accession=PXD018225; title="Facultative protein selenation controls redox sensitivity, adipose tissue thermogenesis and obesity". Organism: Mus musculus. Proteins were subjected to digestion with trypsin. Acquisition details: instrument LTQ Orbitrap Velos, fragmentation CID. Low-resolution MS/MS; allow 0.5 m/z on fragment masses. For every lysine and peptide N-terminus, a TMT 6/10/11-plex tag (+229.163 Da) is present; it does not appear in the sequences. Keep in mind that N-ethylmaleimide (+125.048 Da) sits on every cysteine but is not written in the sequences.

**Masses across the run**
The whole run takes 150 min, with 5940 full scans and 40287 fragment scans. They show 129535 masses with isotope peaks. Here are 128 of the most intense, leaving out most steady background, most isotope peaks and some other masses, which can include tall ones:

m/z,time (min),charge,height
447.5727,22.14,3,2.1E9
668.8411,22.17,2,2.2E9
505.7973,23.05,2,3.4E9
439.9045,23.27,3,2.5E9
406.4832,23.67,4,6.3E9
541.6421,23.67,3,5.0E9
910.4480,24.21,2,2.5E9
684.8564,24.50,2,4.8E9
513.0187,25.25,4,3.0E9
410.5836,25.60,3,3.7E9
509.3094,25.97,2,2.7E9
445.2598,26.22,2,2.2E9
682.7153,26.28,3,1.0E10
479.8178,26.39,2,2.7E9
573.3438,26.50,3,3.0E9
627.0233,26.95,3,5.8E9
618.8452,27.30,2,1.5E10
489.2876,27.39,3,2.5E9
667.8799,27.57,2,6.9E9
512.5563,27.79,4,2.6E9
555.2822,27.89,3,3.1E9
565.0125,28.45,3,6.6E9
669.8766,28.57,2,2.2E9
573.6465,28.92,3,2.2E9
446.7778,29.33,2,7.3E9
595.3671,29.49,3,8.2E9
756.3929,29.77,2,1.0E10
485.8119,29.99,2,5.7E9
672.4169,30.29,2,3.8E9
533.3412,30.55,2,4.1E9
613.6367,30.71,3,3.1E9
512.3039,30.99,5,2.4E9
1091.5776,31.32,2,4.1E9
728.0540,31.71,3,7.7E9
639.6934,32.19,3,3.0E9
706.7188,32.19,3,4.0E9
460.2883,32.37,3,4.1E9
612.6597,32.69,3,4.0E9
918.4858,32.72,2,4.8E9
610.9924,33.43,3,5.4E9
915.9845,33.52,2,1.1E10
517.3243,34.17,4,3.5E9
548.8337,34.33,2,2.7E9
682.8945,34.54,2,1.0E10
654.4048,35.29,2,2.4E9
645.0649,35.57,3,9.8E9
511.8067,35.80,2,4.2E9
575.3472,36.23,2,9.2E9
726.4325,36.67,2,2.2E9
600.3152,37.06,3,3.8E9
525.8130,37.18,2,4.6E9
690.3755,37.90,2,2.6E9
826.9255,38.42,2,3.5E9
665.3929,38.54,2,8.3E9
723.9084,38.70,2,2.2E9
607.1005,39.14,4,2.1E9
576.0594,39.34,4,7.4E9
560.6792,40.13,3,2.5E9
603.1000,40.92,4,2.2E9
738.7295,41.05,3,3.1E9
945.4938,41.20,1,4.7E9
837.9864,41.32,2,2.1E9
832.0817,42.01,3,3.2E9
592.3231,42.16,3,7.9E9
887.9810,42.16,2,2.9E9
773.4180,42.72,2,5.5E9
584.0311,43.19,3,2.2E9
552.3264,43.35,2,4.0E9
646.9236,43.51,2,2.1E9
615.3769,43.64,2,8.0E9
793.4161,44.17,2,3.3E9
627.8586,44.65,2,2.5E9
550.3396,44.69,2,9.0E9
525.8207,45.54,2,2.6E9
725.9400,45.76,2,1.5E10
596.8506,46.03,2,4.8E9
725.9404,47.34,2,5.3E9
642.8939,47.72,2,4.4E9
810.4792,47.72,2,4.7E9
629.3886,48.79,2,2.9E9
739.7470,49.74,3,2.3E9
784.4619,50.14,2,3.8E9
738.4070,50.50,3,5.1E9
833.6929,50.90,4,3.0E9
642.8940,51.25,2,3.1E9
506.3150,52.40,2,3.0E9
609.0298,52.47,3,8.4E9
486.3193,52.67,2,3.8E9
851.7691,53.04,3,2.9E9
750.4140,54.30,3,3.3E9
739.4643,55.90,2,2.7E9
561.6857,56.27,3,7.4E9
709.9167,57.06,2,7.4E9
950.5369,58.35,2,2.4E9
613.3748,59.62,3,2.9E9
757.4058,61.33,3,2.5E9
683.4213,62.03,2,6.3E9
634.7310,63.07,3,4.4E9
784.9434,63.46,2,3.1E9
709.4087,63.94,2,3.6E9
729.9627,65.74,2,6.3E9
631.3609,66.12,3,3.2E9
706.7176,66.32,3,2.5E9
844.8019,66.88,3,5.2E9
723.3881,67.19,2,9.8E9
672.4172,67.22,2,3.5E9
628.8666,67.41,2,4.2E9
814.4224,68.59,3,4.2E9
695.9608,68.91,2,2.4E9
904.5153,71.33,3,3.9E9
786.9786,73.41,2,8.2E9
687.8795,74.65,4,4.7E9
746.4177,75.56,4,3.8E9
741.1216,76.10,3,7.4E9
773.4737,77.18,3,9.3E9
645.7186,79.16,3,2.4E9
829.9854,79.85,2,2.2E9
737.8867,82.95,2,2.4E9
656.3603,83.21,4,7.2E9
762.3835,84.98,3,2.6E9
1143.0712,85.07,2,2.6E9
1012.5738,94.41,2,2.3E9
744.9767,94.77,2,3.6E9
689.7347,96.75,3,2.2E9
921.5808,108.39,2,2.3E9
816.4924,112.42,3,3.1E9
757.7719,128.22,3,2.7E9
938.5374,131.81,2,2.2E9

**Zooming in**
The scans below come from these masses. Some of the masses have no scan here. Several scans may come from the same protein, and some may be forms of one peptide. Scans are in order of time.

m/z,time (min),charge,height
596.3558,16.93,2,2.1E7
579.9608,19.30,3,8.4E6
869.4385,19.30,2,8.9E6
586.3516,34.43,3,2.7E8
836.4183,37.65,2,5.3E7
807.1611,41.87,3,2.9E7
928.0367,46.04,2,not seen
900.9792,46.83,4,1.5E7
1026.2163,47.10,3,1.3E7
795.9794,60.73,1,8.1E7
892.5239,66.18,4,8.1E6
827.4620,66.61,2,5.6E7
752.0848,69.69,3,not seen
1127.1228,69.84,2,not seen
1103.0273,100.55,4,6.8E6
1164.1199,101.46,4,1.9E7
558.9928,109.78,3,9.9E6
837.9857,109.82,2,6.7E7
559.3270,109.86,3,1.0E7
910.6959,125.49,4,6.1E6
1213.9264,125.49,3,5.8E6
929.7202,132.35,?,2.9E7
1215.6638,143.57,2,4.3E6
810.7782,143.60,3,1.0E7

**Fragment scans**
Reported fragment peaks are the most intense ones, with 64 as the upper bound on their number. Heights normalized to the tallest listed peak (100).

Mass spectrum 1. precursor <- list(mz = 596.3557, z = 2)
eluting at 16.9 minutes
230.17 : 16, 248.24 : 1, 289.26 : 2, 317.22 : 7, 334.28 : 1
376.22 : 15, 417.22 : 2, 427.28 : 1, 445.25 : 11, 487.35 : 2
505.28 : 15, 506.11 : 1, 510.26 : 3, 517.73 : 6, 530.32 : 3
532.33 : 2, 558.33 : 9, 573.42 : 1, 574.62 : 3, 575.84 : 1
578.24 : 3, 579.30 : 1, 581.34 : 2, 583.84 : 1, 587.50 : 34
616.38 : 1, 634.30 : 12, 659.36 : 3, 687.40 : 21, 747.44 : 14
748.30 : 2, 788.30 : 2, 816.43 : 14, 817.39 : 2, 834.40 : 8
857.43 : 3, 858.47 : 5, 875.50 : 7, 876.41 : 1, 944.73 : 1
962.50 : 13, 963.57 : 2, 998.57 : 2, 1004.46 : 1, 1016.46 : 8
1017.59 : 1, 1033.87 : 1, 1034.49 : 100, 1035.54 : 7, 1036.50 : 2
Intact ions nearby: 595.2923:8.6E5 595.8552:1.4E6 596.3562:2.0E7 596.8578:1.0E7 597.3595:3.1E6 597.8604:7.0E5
Match: none found

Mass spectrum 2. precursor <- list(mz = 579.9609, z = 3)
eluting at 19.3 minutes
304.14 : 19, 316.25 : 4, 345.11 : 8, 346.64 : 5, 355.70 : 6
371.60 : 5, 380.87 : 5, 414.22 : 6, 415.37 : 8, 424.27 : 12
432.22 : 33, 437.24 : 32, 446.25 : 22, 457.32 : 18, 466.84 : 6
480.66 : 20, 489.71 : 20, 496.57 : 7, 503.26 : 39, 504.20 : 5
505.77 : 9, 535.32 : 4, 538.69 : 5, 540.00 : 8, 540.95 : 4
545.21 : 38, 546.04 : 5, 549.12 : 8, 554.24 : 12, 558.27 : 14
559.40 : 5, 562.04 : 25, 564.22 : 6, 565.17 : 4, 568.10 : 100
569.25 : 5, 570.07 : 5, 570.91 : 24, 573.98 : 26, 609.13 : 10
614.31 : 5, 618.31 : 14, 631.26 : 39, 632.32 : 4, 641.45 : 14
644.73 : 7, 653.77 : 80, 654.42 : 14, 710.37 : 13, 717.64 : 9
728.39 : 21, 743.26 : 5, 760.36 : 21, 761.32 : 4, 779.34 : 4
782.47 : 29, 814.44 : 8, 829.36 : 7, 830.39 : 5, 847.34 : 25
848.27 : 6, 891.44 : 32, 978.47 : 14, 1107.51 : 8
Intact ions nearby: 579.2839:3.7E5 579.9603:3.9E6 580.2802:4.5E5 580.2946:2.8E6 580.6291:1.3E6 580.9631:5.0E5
Match: NLPSSYSEQAQER
Confidence: very high
Marked peaks: 304.14 y2, 380.87 y6(2+), 414.22 y3-18, 415.37 y7-18(2+), 424.27 y7(2+), 432.22 y3, 437.24 b6-18(2+), 446.25 b6(2+), 457.32 b2, 480.66 b7-18(2+), 489.71 b7(2+), 503.26 y4, 504.20 y4+i, 505.77 y8(2+), 545.21 b8-18(2+), 554.24 b3 or b8(2+), 573.98 precursor-18(3+), 614.31 y5-17, 618.31 b9(2+), 631.26 y5, 641.45 y11(2+) or b4, 653.77 b10(2+), 710.37 b5-18, 728.39 b5, 760.36 y6, 761.32 y6+i, 782.47 b12(2+), 829.36 y7-18, 847.34 y7, 848.27 y7+i, 891.44 b6, 978.47 b7, 1107.51 b8

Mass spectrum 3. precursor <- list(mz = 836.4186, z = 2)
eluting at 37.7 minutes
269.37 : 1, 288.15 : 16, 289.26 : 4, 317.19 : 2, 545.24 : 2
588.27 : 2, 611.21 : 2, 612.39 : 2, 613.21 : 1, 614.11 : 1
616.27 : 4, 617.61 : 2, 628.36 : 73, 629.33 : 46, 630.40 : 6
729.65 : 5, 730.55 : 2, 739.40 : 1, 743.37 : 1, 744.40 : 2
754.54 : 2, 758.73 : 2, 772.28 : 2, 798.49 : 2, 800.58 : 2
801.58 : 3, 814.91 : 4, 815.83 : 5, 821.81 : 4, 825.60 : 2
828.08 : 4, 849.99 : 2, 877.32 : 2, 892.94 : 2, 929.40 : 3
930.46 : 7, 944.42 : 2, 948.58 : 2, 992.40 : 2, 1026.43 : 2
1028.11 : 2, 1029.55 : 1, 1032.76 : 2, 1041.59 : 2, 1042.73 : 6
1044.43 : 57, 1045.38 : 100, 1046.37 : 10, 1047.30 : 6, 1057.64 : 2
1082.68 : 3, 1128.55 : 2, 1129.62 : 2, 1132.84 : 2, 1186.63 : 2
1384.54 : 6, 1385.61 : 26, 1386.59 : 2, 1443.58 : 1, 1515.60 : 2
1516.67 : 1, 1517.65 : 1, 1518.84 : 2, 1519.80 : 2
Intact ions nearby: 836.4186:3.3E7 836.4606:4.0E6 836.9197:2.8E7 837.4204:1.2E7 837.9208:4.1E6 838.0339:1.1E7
Match: SCALAEDPQDLR
Confidence: very high
Marked peaks: 288.15 y2, 545.24 b2, 616.27 b3, 628.36 y5, 929.40 b6, 1044.43 b7, 1384.54 b10

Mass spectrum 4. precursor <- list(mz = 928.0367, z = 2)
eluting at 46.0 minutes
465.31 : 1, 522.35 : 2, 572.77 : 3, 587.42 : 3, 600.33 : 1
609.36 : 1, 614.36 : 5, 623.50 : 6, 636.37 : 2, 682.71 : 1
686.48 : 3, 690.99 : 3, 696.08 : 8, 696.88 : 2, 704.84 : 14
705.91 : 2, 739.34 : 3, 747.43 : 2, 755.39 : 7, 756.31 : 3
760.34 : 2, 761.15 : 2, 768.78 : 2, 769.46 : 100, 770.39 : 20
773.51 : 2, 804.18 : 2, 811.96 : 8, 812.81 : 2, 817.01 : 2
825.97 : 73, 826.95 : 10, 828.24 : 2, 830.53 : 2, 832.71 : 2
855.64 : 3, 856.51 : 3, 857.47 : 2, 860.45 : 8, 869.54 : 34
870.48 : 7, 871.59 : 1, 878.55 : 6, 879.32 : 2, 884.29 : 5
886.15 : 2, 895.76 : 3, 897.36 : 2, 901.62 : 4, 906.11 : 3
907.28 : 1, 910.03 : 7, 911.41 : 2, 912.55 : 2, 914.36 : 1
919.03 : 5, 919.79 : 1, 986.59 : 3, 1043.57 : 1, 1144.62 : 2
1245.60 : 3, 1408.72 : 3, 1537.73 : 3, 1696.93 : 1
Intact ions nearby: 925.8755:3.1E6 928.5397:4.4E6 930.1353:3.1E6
Match: KVSGVGGTTYEISV
Confidence: very high
Marked peaks: 587.42 b1, 686.48 b2, 704.84 b10(2+), 755.39 b3-18, 769.46 b11(2+), 811.96 y7, 812.81 y7+i, 825.97 b12(2+), 830.53 b4, 860.45 b13-18(2+), 869.54 y8 or b13(2+), 901.62 a5, 911.41 b5-18, 919.03 precursor-18(2+), 986.59 b6, 1043.57 b7, 1144.62 b8, 1245.60 b9, 1408.72 b10, 1537.73 b11

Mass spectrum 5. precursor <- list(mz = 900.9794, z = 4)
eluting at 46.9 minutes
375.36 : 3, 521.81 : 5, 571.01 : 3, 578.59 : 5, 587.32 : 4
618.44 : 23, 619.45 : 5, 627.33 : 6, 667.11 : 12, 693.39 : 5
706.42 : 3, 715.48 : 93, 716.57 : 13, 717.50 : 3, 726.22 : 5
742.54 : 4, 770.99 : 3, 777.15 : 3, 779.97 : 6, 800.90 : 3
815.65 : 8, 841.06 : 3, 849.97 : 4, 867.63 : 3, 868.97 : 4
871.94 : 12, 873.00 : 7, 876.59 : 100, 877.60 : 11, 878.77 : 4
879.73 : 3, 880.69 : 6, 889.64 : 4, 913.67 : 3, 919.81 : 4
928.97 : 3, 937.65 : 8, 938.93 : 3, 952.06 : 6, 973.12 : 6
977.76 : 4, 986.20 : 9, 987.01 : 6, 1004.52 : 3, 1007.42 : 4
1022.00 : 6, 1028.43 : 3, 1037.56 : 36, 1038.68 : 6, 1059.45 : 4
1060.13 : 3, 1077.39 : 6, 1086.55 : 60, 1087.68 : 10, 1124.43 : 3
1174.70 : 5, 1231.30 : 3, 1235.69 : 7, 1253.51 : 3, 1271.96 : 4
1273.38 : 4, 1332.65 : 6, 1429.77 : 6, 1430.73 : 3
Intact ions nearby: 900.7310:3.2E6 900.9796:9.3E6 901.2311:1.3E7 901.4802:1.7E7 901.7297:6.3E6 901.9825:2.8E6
Match: SKGS(ph)LEITESQSADAEPPPPPKPDLSR
Confidence: moderate
Alternatives: S(ph)KGSLEITESQSADAEPPPPPKPDLSR - very low
Marked peaks (first sequence): 375.36 y3, 578.59 b7-98(2+), 587.32 y5, 618.44 y9(2+) or b7-18(2+), 667.11 y10(2+), 693.39 b9-98(2+), 715.48 y11(2+), 800.90 b11-98(2+), 815.65 y13(2+), 876.59 precursor-98(4+), 913.67 b5-98, 928.97 b13(2+), 937.65 b14-98(2+), 986.20 b14(2+), 1022.00 b15(2+), 1037.56 b16-98(2+), 1086.55 b16(2+), 1253.51 b7, 1332.65 y10, 1429.77 y11, 1430.73 y11+i

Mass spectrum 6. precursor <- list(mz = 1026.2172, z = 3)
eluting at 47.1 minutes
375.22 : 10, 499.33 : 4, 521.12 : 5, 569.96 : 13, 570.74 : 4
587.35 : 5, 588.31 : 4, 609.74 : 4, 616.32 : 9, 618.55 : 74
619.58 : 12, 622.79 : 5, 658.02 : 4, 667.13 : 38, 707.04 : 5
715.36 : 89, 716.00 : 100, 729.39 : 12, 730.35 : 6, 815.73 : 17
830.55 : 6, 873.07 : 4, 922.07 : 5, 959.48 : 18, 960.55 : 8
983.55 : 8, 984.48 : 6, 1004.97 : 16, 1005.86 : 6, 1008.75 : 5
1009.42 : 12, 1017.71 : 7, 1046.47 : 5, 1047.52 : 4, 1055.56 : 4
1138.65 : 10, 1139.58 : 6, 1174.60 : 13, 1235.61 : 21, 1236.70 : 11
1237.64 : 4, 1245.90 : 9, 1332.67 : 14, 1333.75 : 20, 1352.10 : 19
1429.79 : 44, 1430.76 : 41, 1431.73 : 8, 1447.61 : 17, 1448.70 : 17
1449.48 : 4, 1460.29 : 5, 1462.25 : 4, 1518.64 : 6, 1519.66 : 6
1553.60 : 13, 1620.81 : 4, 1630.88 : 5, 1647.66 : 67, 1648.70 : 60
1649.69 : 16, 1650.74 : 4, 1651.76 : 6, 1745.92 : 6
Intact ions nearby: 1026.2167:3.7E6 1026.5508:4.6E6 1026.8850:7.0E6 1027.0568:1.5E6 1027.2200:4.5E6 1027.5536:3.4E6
Match: GSLEITESQSADAEPPPPPKPDLSR
Confidence: very high
Marked peaks: 375.22 y3, 569.96 y8(2+), 587.35 y5, 616.32 b4, 618.55 y9(2+), 667.13 y10(2+) or b11(2+), 715.36 b12-18(2+) or y11(2+), 729.39 b5, 730.35 b5+i, 830.55 b6, 959.48 b7, 960.55 b7+i, 1009.42 b18-18(2+), 1046.47 b8, 1047.52 b8+i, 1138.65 y8, 1139.58 y8+i, 1174.60 b9 or y20(2+), 1235.61 y9, 1236.70 y9+i, 1245.90 b20(2+), 1332.67 b11 or y10, 1352.10 y23(2+) or b22(2+), 1429.79 y11, 1430.76 y11+i, 1447.61 b12, 1448.70 b12+i, 1518.64 b13, 1519.66 b13+i, 1647.66 b14, 1648.70 b14+i

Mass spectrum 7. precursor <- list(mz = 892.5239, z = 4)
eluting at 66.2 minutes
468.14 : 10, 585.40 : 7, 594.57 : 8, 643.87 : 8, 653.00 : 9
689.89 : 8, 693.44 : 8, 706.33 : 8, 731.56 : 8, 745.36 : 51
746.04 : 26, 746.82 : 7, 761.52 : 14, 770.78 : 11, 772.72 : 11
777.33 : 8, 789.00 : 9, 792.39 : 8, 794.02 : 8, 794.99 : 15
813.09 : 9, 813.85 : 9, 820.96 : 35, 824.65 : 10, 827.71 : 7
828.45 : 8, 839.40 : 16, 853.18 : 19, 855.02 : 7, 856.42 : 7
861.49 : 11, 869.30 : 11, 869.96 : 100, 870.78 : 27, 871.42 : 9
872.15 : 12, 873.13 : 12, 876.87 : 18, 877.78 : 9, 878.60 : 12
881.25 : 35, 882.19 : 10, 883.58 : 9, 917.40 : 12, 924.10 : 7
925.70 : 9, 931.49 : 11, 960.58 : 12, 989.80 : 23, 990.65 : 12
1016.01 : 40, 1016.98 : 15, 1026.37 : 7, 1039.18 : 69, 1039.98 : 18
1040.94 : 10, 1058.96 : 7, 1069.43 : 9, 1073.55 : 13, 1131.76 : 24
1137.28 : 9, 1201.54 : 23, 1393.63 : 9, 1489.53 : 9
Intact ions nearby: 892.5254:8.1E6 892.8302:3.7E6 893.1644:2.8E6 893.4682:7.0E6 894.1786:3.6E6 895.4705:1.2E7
Match: KALYPSSVGQPFQGAYLEINKNPK as its M+1 isotope
Confidence: high
Marked peaks: 468.14 b4(2+), 653.00 b8(2+), 693.44 y14(3+), 745.36 b10(2+), 789.00 y9(2+), 794.02 b11(2+), 824.65 y10(2+), 853.18 y11(2+), 931.49 b13(2+), 1039.18 y14(2+), 1131.76 y16(2+)

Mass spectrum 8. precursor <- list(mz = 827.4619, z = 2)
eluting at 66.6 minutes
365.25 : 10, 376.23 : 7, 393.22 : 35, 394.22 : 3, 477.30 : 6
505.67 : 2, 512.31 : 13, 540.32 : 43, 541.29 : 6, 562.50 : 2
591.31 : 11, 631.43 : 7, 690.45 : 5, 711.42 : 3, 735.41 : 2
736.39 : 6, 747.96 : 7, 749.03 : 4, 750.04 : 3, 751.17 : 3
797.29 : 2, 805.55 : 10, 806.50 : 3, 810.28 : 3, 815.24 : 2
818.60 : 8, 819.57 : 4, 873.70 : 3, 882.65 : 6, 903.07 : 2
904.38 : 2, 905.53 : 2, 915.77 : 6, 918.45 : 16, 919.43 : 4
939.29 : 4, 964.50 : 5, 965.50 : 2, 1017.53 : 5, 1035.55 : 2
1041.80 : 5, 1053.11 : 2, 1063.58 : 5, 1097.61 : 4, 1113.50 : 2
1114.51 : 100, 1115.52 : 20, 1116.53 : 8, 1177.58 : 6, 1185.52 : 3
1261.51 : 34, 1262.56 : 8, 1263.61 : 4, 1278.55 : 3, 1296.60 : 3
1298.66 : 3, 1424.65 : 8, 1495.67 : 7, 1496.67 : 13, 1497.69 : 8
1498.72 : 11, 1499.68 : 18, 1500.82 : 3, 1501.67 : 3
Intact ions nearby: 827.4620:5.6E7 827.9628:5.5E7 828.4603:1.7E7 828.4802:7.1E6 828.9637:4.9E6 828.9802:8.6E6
Match: YFPVCVNTK
Confidence: very high
Marked peaks: 365.25 a1, 376.23 y1, 393.22 b1, 394.22 b1+i, 477.30 y2, 512.31 a2, 540.32 b2, 541.29 b2+i, 591.31 y3, 631.43 y8(2+), 690.45 y4, 736.39 b4, 818.60 precursor-18(2+), 918.45 y5, 919.43 y5+i, 964.50 b5, 965.50 b5+i, 1017.53 y6, 1063.58 b6, 1097.61 y7-17, 1114.51 y7, 1115.52 y7+i, 1177.58 b7, 1261.51 y8, 1262.56 y8+i, 1278.55 b8

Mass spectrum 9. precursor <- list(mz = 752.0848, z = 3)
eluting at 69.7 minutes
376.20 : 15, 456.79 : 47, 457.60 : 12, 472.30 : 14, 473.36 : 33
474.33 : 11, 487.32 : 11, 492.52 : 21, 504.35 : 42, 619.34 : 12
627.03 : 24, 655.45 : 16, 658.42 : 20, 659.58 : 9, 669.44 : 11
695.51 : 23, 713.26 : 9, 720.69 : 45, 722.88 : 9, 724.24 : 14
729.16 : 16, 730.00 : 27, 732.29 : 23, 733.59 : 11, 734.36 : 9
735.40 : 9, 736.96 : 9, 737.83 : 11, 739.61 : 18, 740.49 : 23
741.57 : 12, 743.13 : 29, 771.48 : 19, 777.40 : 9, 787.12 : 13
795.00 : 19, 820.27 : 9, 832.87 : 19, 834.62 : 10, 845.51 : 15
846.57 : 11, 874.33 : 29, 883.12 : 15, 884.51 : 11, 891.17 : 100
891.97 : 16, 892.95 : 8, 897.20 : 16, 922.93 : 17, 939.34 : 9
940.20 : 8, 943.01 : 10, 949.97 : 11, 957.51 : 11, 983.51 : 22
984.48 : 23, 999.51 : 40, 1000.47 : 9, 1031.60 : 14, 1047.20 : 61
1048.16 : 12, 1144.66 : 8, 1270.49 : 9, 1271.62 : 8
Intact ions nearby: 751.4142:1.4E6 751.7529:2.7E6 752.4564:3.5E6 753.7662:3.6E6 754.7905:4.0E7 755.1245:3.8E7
Match: SGSASPAPGDTLPWNLPK as its M+1 isotope
Confidence: moderate
Marked peaks: 376.20 y1, 473.36 y2, 474.33 y2+i, 492.52 y6(2+), 504.35 a4, 619.34 b5, 777.40 b14(2+), 834.62 b15(2+), 884.51 b8, 891.17 b16(2+), 897.20 y15(2+), 983.51 y6

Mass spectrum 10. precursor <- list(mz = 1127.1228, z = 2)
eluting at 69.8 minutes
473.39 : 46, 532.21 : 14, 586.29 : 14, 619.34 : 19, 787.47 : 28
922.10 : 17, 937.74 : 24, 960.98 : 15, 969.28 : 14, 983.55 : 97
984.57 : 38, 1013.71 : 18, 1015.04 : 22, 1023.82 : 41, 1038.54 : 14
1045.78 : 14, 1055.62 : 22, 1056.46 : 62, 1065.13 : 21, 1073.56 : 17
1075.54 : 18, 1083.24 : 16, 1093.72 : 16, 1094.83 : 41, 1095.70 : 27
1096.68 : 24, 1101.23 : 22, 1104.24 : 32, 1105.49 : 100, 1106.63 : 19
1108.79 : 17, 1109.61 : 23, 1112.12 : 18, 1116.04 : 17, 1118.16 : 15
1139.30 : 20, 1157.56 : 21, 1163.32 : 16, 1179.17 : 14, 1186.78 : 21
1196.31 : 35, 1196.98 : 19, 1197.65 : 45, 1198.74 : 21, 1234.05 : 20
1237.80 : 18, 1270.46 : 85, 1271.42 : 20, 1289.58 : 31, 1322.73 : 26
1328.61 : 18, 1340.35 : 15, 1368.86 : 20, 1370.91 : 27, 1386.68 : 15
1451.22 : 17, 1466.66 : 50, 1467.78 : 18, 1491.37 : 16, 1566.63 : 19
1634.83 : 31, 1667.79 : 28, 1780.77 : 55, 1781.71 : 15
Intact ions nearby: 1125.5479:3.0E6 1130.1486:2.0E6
Match: SGSASPAPGDTLPWNLPK
Confidence: very high
Marked peaks: 473.39 y2, 532.21 b4, 586.29 y3, 619.34 b5, 787.47 b7, 969.28 y17(2+), 983.55 y6, 984.57 y6+i, 1038.54 b10-18, 1056.46 b10, 1118.16 precursor-18(2+), 1157.56 b11, 1197.65 y8, 1198.74 y8+i, 1270.46 b12, 1271.42 b12+i, 1466.66 y11, 1467.78 y11+i, 1634.83 y13, 1667.79 b15, 1780.77 b16, 1781.71 b16+i

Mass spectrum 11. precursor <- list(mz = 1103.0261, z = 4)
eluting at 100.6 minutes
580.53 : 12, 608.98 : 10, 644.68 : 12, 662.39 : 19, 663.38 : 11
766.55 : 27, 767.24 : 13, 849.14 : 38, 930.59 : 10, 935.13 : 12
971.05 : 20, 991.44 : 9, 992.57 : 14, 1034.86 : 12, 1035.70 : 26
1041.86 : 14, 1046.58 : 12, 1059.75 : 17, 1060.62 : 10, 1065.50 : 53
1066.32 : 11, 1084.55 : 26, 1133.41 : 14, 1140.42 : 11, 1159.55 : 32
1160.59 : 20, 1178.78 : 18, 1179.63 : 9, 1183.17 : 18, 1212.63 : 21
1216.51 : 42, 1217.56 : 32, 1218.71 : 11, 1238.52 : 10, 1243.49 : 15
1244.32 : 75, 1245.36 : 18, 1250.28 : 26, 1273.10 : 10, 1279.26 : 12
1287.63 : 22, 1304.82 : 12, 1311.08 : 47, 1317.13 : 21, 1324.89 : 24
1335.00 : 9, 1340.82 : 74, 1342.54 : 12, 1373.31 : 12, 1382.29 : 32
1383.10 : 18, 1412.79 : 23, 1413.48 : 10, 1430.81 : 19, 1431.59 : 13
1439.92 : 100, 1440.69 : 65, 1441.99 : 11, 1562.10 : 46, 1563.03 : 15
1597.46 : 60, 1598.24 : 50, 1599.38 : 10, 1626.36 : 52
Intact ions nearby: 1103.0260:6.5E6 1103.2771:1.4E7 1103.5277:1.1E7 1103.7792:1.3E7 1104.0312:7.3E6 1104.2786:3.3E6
Match: SVYLQEFQDKGDAEDGDEYDDPFAGPADTISLASER
Confidence: high
Marked peaks: 580.53 y11(2+), 608.98 y12(2+), 662.39 y6, 663.38 y6+i, 766.55 y15(2+), 849.14 b10(2+), 935.13 b12(2+), 991.44 y9, 1159.55 y11, 1160.59 y11+i, 1178.78 b17(2+), 1216.51 y12, 1217.56 y12+i, 1243.49 b18(2+), 1287.63 y13, 1324.89 b19(2+), 1373.31 b20-18(2+), 1382.29 b20(2+), 1430.81 b21-18(2+), 1439.92 b21(2+), 1562.10 b23(2+), 1597.46 b24(2+)

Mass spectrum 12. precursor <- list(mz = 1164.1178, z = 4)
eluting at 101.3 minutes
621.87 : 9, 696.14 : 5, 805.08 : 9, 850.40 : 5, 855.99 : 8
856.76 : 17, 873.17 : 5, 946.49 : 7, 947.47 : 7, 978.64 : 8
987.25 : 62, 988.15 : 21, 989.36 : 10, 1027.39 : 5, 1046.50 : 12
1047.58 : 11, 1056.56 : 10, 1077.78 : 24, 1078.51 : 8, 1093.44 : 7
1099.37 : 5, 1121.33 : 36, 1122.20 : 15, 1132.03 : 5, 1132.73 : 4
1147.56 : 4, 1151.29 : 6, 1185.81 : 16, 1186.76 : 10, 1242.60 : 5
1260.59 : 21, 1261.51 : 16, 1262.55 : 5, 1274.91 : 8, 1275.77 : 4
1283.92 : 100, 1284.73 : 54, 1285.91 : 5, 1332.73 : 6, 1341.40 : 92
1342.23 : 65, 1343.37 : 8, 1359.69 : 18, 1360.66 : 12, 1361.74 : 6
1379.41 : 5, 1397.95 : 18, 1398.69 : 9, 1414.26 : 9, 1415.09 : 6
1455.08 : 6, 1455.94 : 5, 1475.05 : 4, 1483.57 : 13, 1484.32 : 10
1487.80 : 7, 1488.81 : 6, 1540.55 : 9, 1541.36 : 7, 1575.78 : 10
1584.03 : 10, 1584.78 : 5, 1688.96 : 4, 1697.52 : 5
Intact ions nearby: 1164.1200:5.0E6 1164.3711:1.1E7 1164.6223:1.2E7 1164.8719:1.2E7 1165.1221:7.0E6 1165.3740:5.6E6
Match: SSIGQNMVTIVQSNGNLDPVESPEGYVAFSKPTEVSGK
Confidence: very high
Marked peaks: 805.08 y11(2+), 946.49 y7, 987.25 b17(2+), 1027.39 y25(3+), 1046.50 b8, 1056.56 y26(3+), 1077.78 y16(2+), 1121.33 y17(2+), 1132.03 y28(3+), 1147.56 b9, 1185.81 y18(2+), 1242.60 b10-18, 1260.59 b10, 1261.51 b10+i, 1283.92 y20(2+), 1341.40 y21(2+), 1359.69 b11, 1360.66 b11+i, 1397.95 y22(2+), 1483.57 y24(2+), 1487.80 b12, 1488.81 b12+i, 1540.55 y25(2+), 1584.03 y26(2+), 1697.52 y28(2+)

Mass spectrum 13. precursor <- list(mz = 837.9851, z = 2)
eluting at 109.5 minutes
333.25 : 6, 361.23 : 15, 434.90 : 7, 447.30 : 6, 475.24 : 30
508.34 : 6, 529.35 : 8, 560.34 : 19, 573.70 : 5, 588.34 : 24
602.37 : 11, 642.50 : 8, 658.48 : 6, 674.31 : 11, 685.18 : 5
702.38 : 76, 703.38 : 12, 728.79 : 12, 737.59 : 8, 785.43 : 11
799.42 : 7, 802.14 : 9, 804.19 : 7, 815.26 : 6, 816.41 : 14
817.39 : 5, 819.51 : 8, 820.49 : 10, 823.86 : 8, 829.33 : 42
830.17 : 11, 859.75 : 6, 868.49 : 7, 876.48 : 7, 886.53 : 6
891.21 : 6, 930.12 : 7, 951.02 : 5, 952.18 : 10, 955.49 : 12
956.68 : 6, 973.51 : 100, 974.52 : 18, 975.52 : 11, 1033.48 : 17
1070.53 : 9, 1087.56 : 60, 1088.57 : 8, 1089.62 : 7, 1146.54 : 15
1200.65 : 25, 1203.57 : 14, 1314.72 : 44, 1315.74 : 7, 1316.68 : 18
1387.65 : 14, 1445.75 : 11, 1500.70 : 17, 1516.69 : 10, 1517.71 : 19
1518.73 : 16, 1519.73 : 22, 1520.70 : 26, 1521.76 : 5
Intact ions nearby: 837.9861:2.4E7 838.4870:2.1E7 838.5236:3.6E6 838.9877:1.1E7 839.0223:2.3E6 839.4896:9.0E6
Match: MNLNPSFLGIALR
Confidence: very high
Marked peaks: 333.25 a1, 361.23 b1, 447.30 a2, 475.24 b2, 529.35 y5, 560.34 a3, 588.34 b3, 642.50 y6, 674.31 a4, 685.18 b4-17, 702.38 b4, 703.38 b4+i, 799.42 b5, 829.33 precursor-18(2+), 868.49 b6-18, 876.48 y8, 886.53 b6, 955.49 y9-18, 956.68 y9-18+i, 973.51 y9, 974.52 y9+i, 1033.48 b7, 1070.53 y10-17, 1087.56 y10, 1088.57 y10+i, 1146.54 b8, 1200.65 y11, 1203.57 b9, 1314.72 y12, 1315.74 y12+i, 1316.68 b10, 1387.65 b11, 1500.70 b12

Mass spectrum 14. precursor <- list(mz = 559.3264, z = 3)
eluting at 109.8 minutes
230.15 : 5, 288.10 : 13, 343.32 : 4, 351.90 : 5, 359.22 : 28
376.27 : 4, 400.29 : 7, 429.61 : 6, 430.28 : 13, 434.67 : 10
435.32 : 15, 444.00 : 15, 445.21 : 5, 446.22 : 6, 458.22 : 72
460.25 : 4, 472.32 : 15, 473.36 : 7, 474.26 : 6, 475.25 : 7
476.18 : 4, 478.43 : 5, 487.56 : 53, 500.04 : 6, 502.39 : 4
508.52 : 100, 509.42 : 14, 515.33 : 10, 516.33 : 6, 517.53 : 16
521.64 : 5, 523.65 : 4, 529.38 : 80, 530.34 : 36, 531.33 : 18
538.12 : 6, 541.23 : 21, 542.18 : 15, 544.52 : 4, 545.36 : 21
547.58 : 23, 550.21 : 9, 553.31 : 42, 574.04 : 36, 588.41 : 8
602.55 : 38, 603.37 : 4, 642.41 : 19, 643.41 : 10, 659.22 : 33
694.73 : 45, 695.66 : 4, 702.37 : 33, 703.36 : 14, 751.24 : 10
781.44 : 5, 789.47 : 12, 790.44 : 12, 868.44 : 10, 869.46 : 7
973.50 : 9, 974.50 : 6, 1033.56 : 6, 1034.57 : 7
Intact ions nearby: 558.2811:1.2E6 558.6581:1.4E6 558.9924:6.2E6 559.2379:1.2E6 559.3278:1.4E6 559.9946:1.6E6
Match: MNLNPSFLGIALR as its M+1 isotope
Confidence: very high
Marked peaks: 288.10 y2, 359.22 y3, 434.67 b6-18(2+), 444.00 b6(2+), 458.22 b2-17, 472.32 y4, 475.25 b2, 487.56 y9(2+), 508.52 b7-18(2+), 517.53 b7(2+), 529.38 y5, 530.34 y5+i, 544.52 y10(2+), 553.31 precursor-18(3+), 574.04 b8(2+), 588.41 b3, 602.55 b9(2+), 642.41 y6, 643.41 y6+i, 659.22 b10(2+), 694.73 b11(2+), 702.37 b4, 703.36 b4+i, 751.24 b12(2+), 781.44 b5-18, 789.47 y7, 868.44 b6-18, 973.50 y9, 974.50 y9+i, 1033.56 b7

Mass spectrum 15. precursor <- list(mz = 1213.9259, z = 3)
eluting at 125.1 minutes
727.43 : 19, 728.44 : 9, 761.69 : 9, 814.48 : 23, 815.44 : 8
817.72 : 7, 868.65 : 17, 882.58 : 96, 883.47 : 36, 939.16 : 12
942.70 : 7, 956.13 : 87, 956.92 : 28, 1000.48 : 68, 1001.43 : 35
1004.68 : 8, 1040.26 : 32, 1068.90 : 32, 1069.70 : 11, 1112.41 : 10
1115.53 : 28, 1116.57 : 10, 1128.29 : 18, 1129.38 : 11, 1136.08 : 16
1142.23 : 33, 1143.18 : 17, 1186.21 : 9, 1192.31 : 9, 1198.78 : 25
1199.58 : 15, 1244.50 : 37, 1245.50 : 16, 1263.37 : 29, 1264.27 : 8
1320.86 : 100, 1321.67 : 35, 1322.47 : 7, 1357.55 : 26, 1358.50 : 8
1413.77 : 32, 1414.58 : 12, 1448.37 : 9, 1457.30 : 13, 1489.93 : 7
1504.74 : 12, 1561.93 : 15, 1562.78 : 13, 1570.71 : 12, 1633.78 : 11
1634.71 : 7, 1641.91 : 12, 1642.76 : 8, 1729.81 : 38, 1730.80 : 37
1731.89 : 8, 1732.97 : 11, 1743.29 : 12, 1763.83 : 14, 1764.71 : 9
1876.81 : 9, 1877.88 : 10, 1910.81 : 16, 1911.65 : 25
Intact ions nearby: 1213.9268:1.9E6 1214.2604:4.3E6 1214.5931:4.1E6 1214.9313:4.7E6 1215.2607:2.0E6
Match: QFRPPMGSYCLEFPAGFIEDGESPEAAALR
Confidence: very high
Marked peaks: 727.43 y7, 728.44 y7+i, 814.48 y8, 815.44 y8+i, 817.72 b11(2+), 882.58 b12(2+), 939.16 y18(2+), 956.13 b13(2+), 1000.48 y10, 1001.43 y10+i, 1004.68 b14(2+), 1040.26 b15(2+), 1068.90 b16(2+), 1115.53 y11, 1116.57 y11+i, 1142.23 b17(2+), 1198.78 b18(2+), 1244.50 y12, 1245.50 y12+i, 1263.37 b19(2+), 1320.86 b20(2+), 1357.55 y13, 1358.50 y13+i, 1413.77 b22(2+), 1448.37 b23-18(2+), 1457.30 b23(2+), 1489.93 y27(2+), 1504.74 y14, 1570.71 b25(2+), 1641.91 y29(2+), 1729.81 y17, 1730.80 y17+i, 1763.83 b12, 1764.71 b12+i, 1876.81 y18, 1877.88 y18+i, 1910.81 b13

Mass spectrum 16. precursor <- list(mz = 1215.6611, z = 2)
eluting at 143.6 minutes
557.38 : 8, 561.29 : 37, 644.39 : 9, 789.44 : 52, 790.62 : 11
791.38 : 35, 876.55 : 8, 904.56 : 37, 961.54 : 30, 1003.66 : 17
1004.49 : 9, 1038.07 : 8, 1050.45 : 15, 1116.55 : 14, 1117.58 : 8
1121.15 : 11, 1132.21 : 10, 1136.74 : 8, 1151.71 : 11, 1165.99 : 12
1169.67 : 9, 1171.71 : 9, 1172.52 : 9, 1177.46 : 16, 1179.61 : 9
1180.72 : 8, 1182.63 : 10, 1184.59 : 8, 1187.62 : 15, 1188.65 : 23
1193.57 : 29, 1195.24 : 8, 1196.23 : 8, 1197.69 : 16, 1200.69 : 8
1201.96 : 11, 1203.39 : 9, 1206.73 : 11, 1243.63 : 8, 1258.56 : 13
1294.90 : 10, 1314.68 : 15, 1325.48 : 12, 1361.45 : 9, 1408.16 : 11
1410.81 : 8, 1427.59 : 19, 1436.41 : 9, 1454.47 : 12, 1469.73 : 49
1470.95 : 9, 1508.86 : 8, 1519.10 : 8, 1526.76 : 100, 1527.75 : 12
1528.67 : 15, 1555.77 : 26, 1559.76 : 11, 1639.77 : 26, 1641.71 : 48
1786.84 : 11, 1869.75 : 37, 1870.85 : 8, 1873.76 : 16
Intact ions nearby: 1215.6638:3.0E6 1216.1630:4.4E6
Match: TPESFLGPNAALVDLDSLVSR
Confidence: very high
Marked peaks: 557.38 b3, 561.29 y5, 644.39 b4, 789.44 y7, 790.62 y7+i, 791.38 b5, 876.55 a6, 904.56 y8 or b6, 961.54 b7, 1003.66 y9, 1004.49 y9+i, 1050.45 y20(2+), 1116.55 y10, 1117.58 y10+i, 1169.67 y11-18, 1172.52 b9, 1187.62 y11, 1206.73 precursor-18(2+), 1243.63 b10, 1258.56 y12, 1314.68 b11, 1410.81 b12-17, 1427.59 b12, 1469.73 y14, 1526.76 y15, 1527.75 y15+i, 1639.77 y16, 1641.71 b14, 1786.84 y17, 1869.75 b16, 1870.85 b16+i, 1873.76 y18

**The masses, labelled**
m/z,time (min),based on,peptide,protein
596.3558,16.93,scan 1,unknown,-
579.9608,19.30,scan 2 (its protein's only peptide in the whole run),NLPSSYSEQAQER,RIKEN cDNA 9330159F19 gene (D3Z623) (rests on one peptide)
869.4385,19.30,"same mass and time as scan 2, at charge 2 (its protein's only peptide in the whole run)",NLPSSYSEQAQER,RIKEN cDNA 9330159F19 gene (D3Z623) (rests on one peptide)
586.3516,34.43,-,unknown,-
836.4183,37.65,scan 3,SCALAEDPQDLR,Ccar1
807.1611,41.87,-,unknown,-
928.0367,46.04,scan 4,KVSGVGGTTYEISV,Zdhhc5 (or a close relative)
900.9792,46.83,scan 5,SKGS(ph)LEITESQSADAEPPPPPKPDLSR (site uncertain),Zdhhc5
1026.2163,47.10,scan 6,GSLEITESQSADAEPPPPPKPDLSR,Zdhhc5
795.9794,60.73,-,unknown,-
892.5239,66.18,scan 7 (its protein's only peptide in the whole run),KALYPSSVGQPFQGAYLEINKNPK as its M+1 isotope,Myo1b (rests on one peptide)
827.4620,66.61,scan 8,YFPVCVNTK,Washc1
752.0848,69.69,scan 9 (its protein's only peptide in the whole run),SGSASPAPGDTLPWNLPK as its M+1 isotope (uncertain),"Dst, if the peptide is right (rests on one peptide)"
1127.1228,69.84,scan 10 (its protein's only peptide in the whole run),SGSASPAPGDTLPWNLPK,Dst (rests on one peptide)
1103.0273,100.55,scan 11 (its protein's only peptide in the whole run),SVYLQEFQDKGDAEDGDEYDDPFAGPADTISLASER,Skap2 (rests on one peptide)
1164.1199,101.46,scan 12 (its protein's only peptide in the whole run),SSIGQNMVTIVQSNGNLDPVESPEGYVAFSKPTEVSGK,Tfrc (rests on one peptide)
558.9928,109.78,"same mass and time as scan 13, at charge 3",MNLNPSFLGIALR,Plpp6
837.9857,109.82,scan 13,MNLNPSFLGIALR,Plpp6
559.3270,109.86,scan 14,MNLNPSFLGIALR as its M+1 isotope,Plpp6
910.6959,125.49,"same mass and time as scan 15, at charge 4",QFRPPMGSYCLEFPAGFIEDGESPEAAALR,Nudt5
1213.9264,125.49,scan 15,QFRPPMGSYCLEFPAGFIEDGESPEAAALR,Nudt5
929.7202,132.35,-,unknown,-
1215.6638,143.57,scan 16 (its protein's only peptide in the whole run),TPESFLGPNAALVDLDSLVSR,Epn1 (rests on one peptide)
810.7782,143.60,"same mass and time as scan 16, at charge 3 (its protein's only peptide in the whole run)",TPESFLGPNAALVDLDSLVSR,Epn1 (rests on one peptide)

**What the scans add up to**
- Scans 4, 5 and 6: 3 peptides of Palmitoyltransferase ZDHHC5 (Zdhhc5, Q8VDZ4). These scans cover residues 296-322 and 702-715 of its 715 residues. 1 of the peptides could also come from a close relative.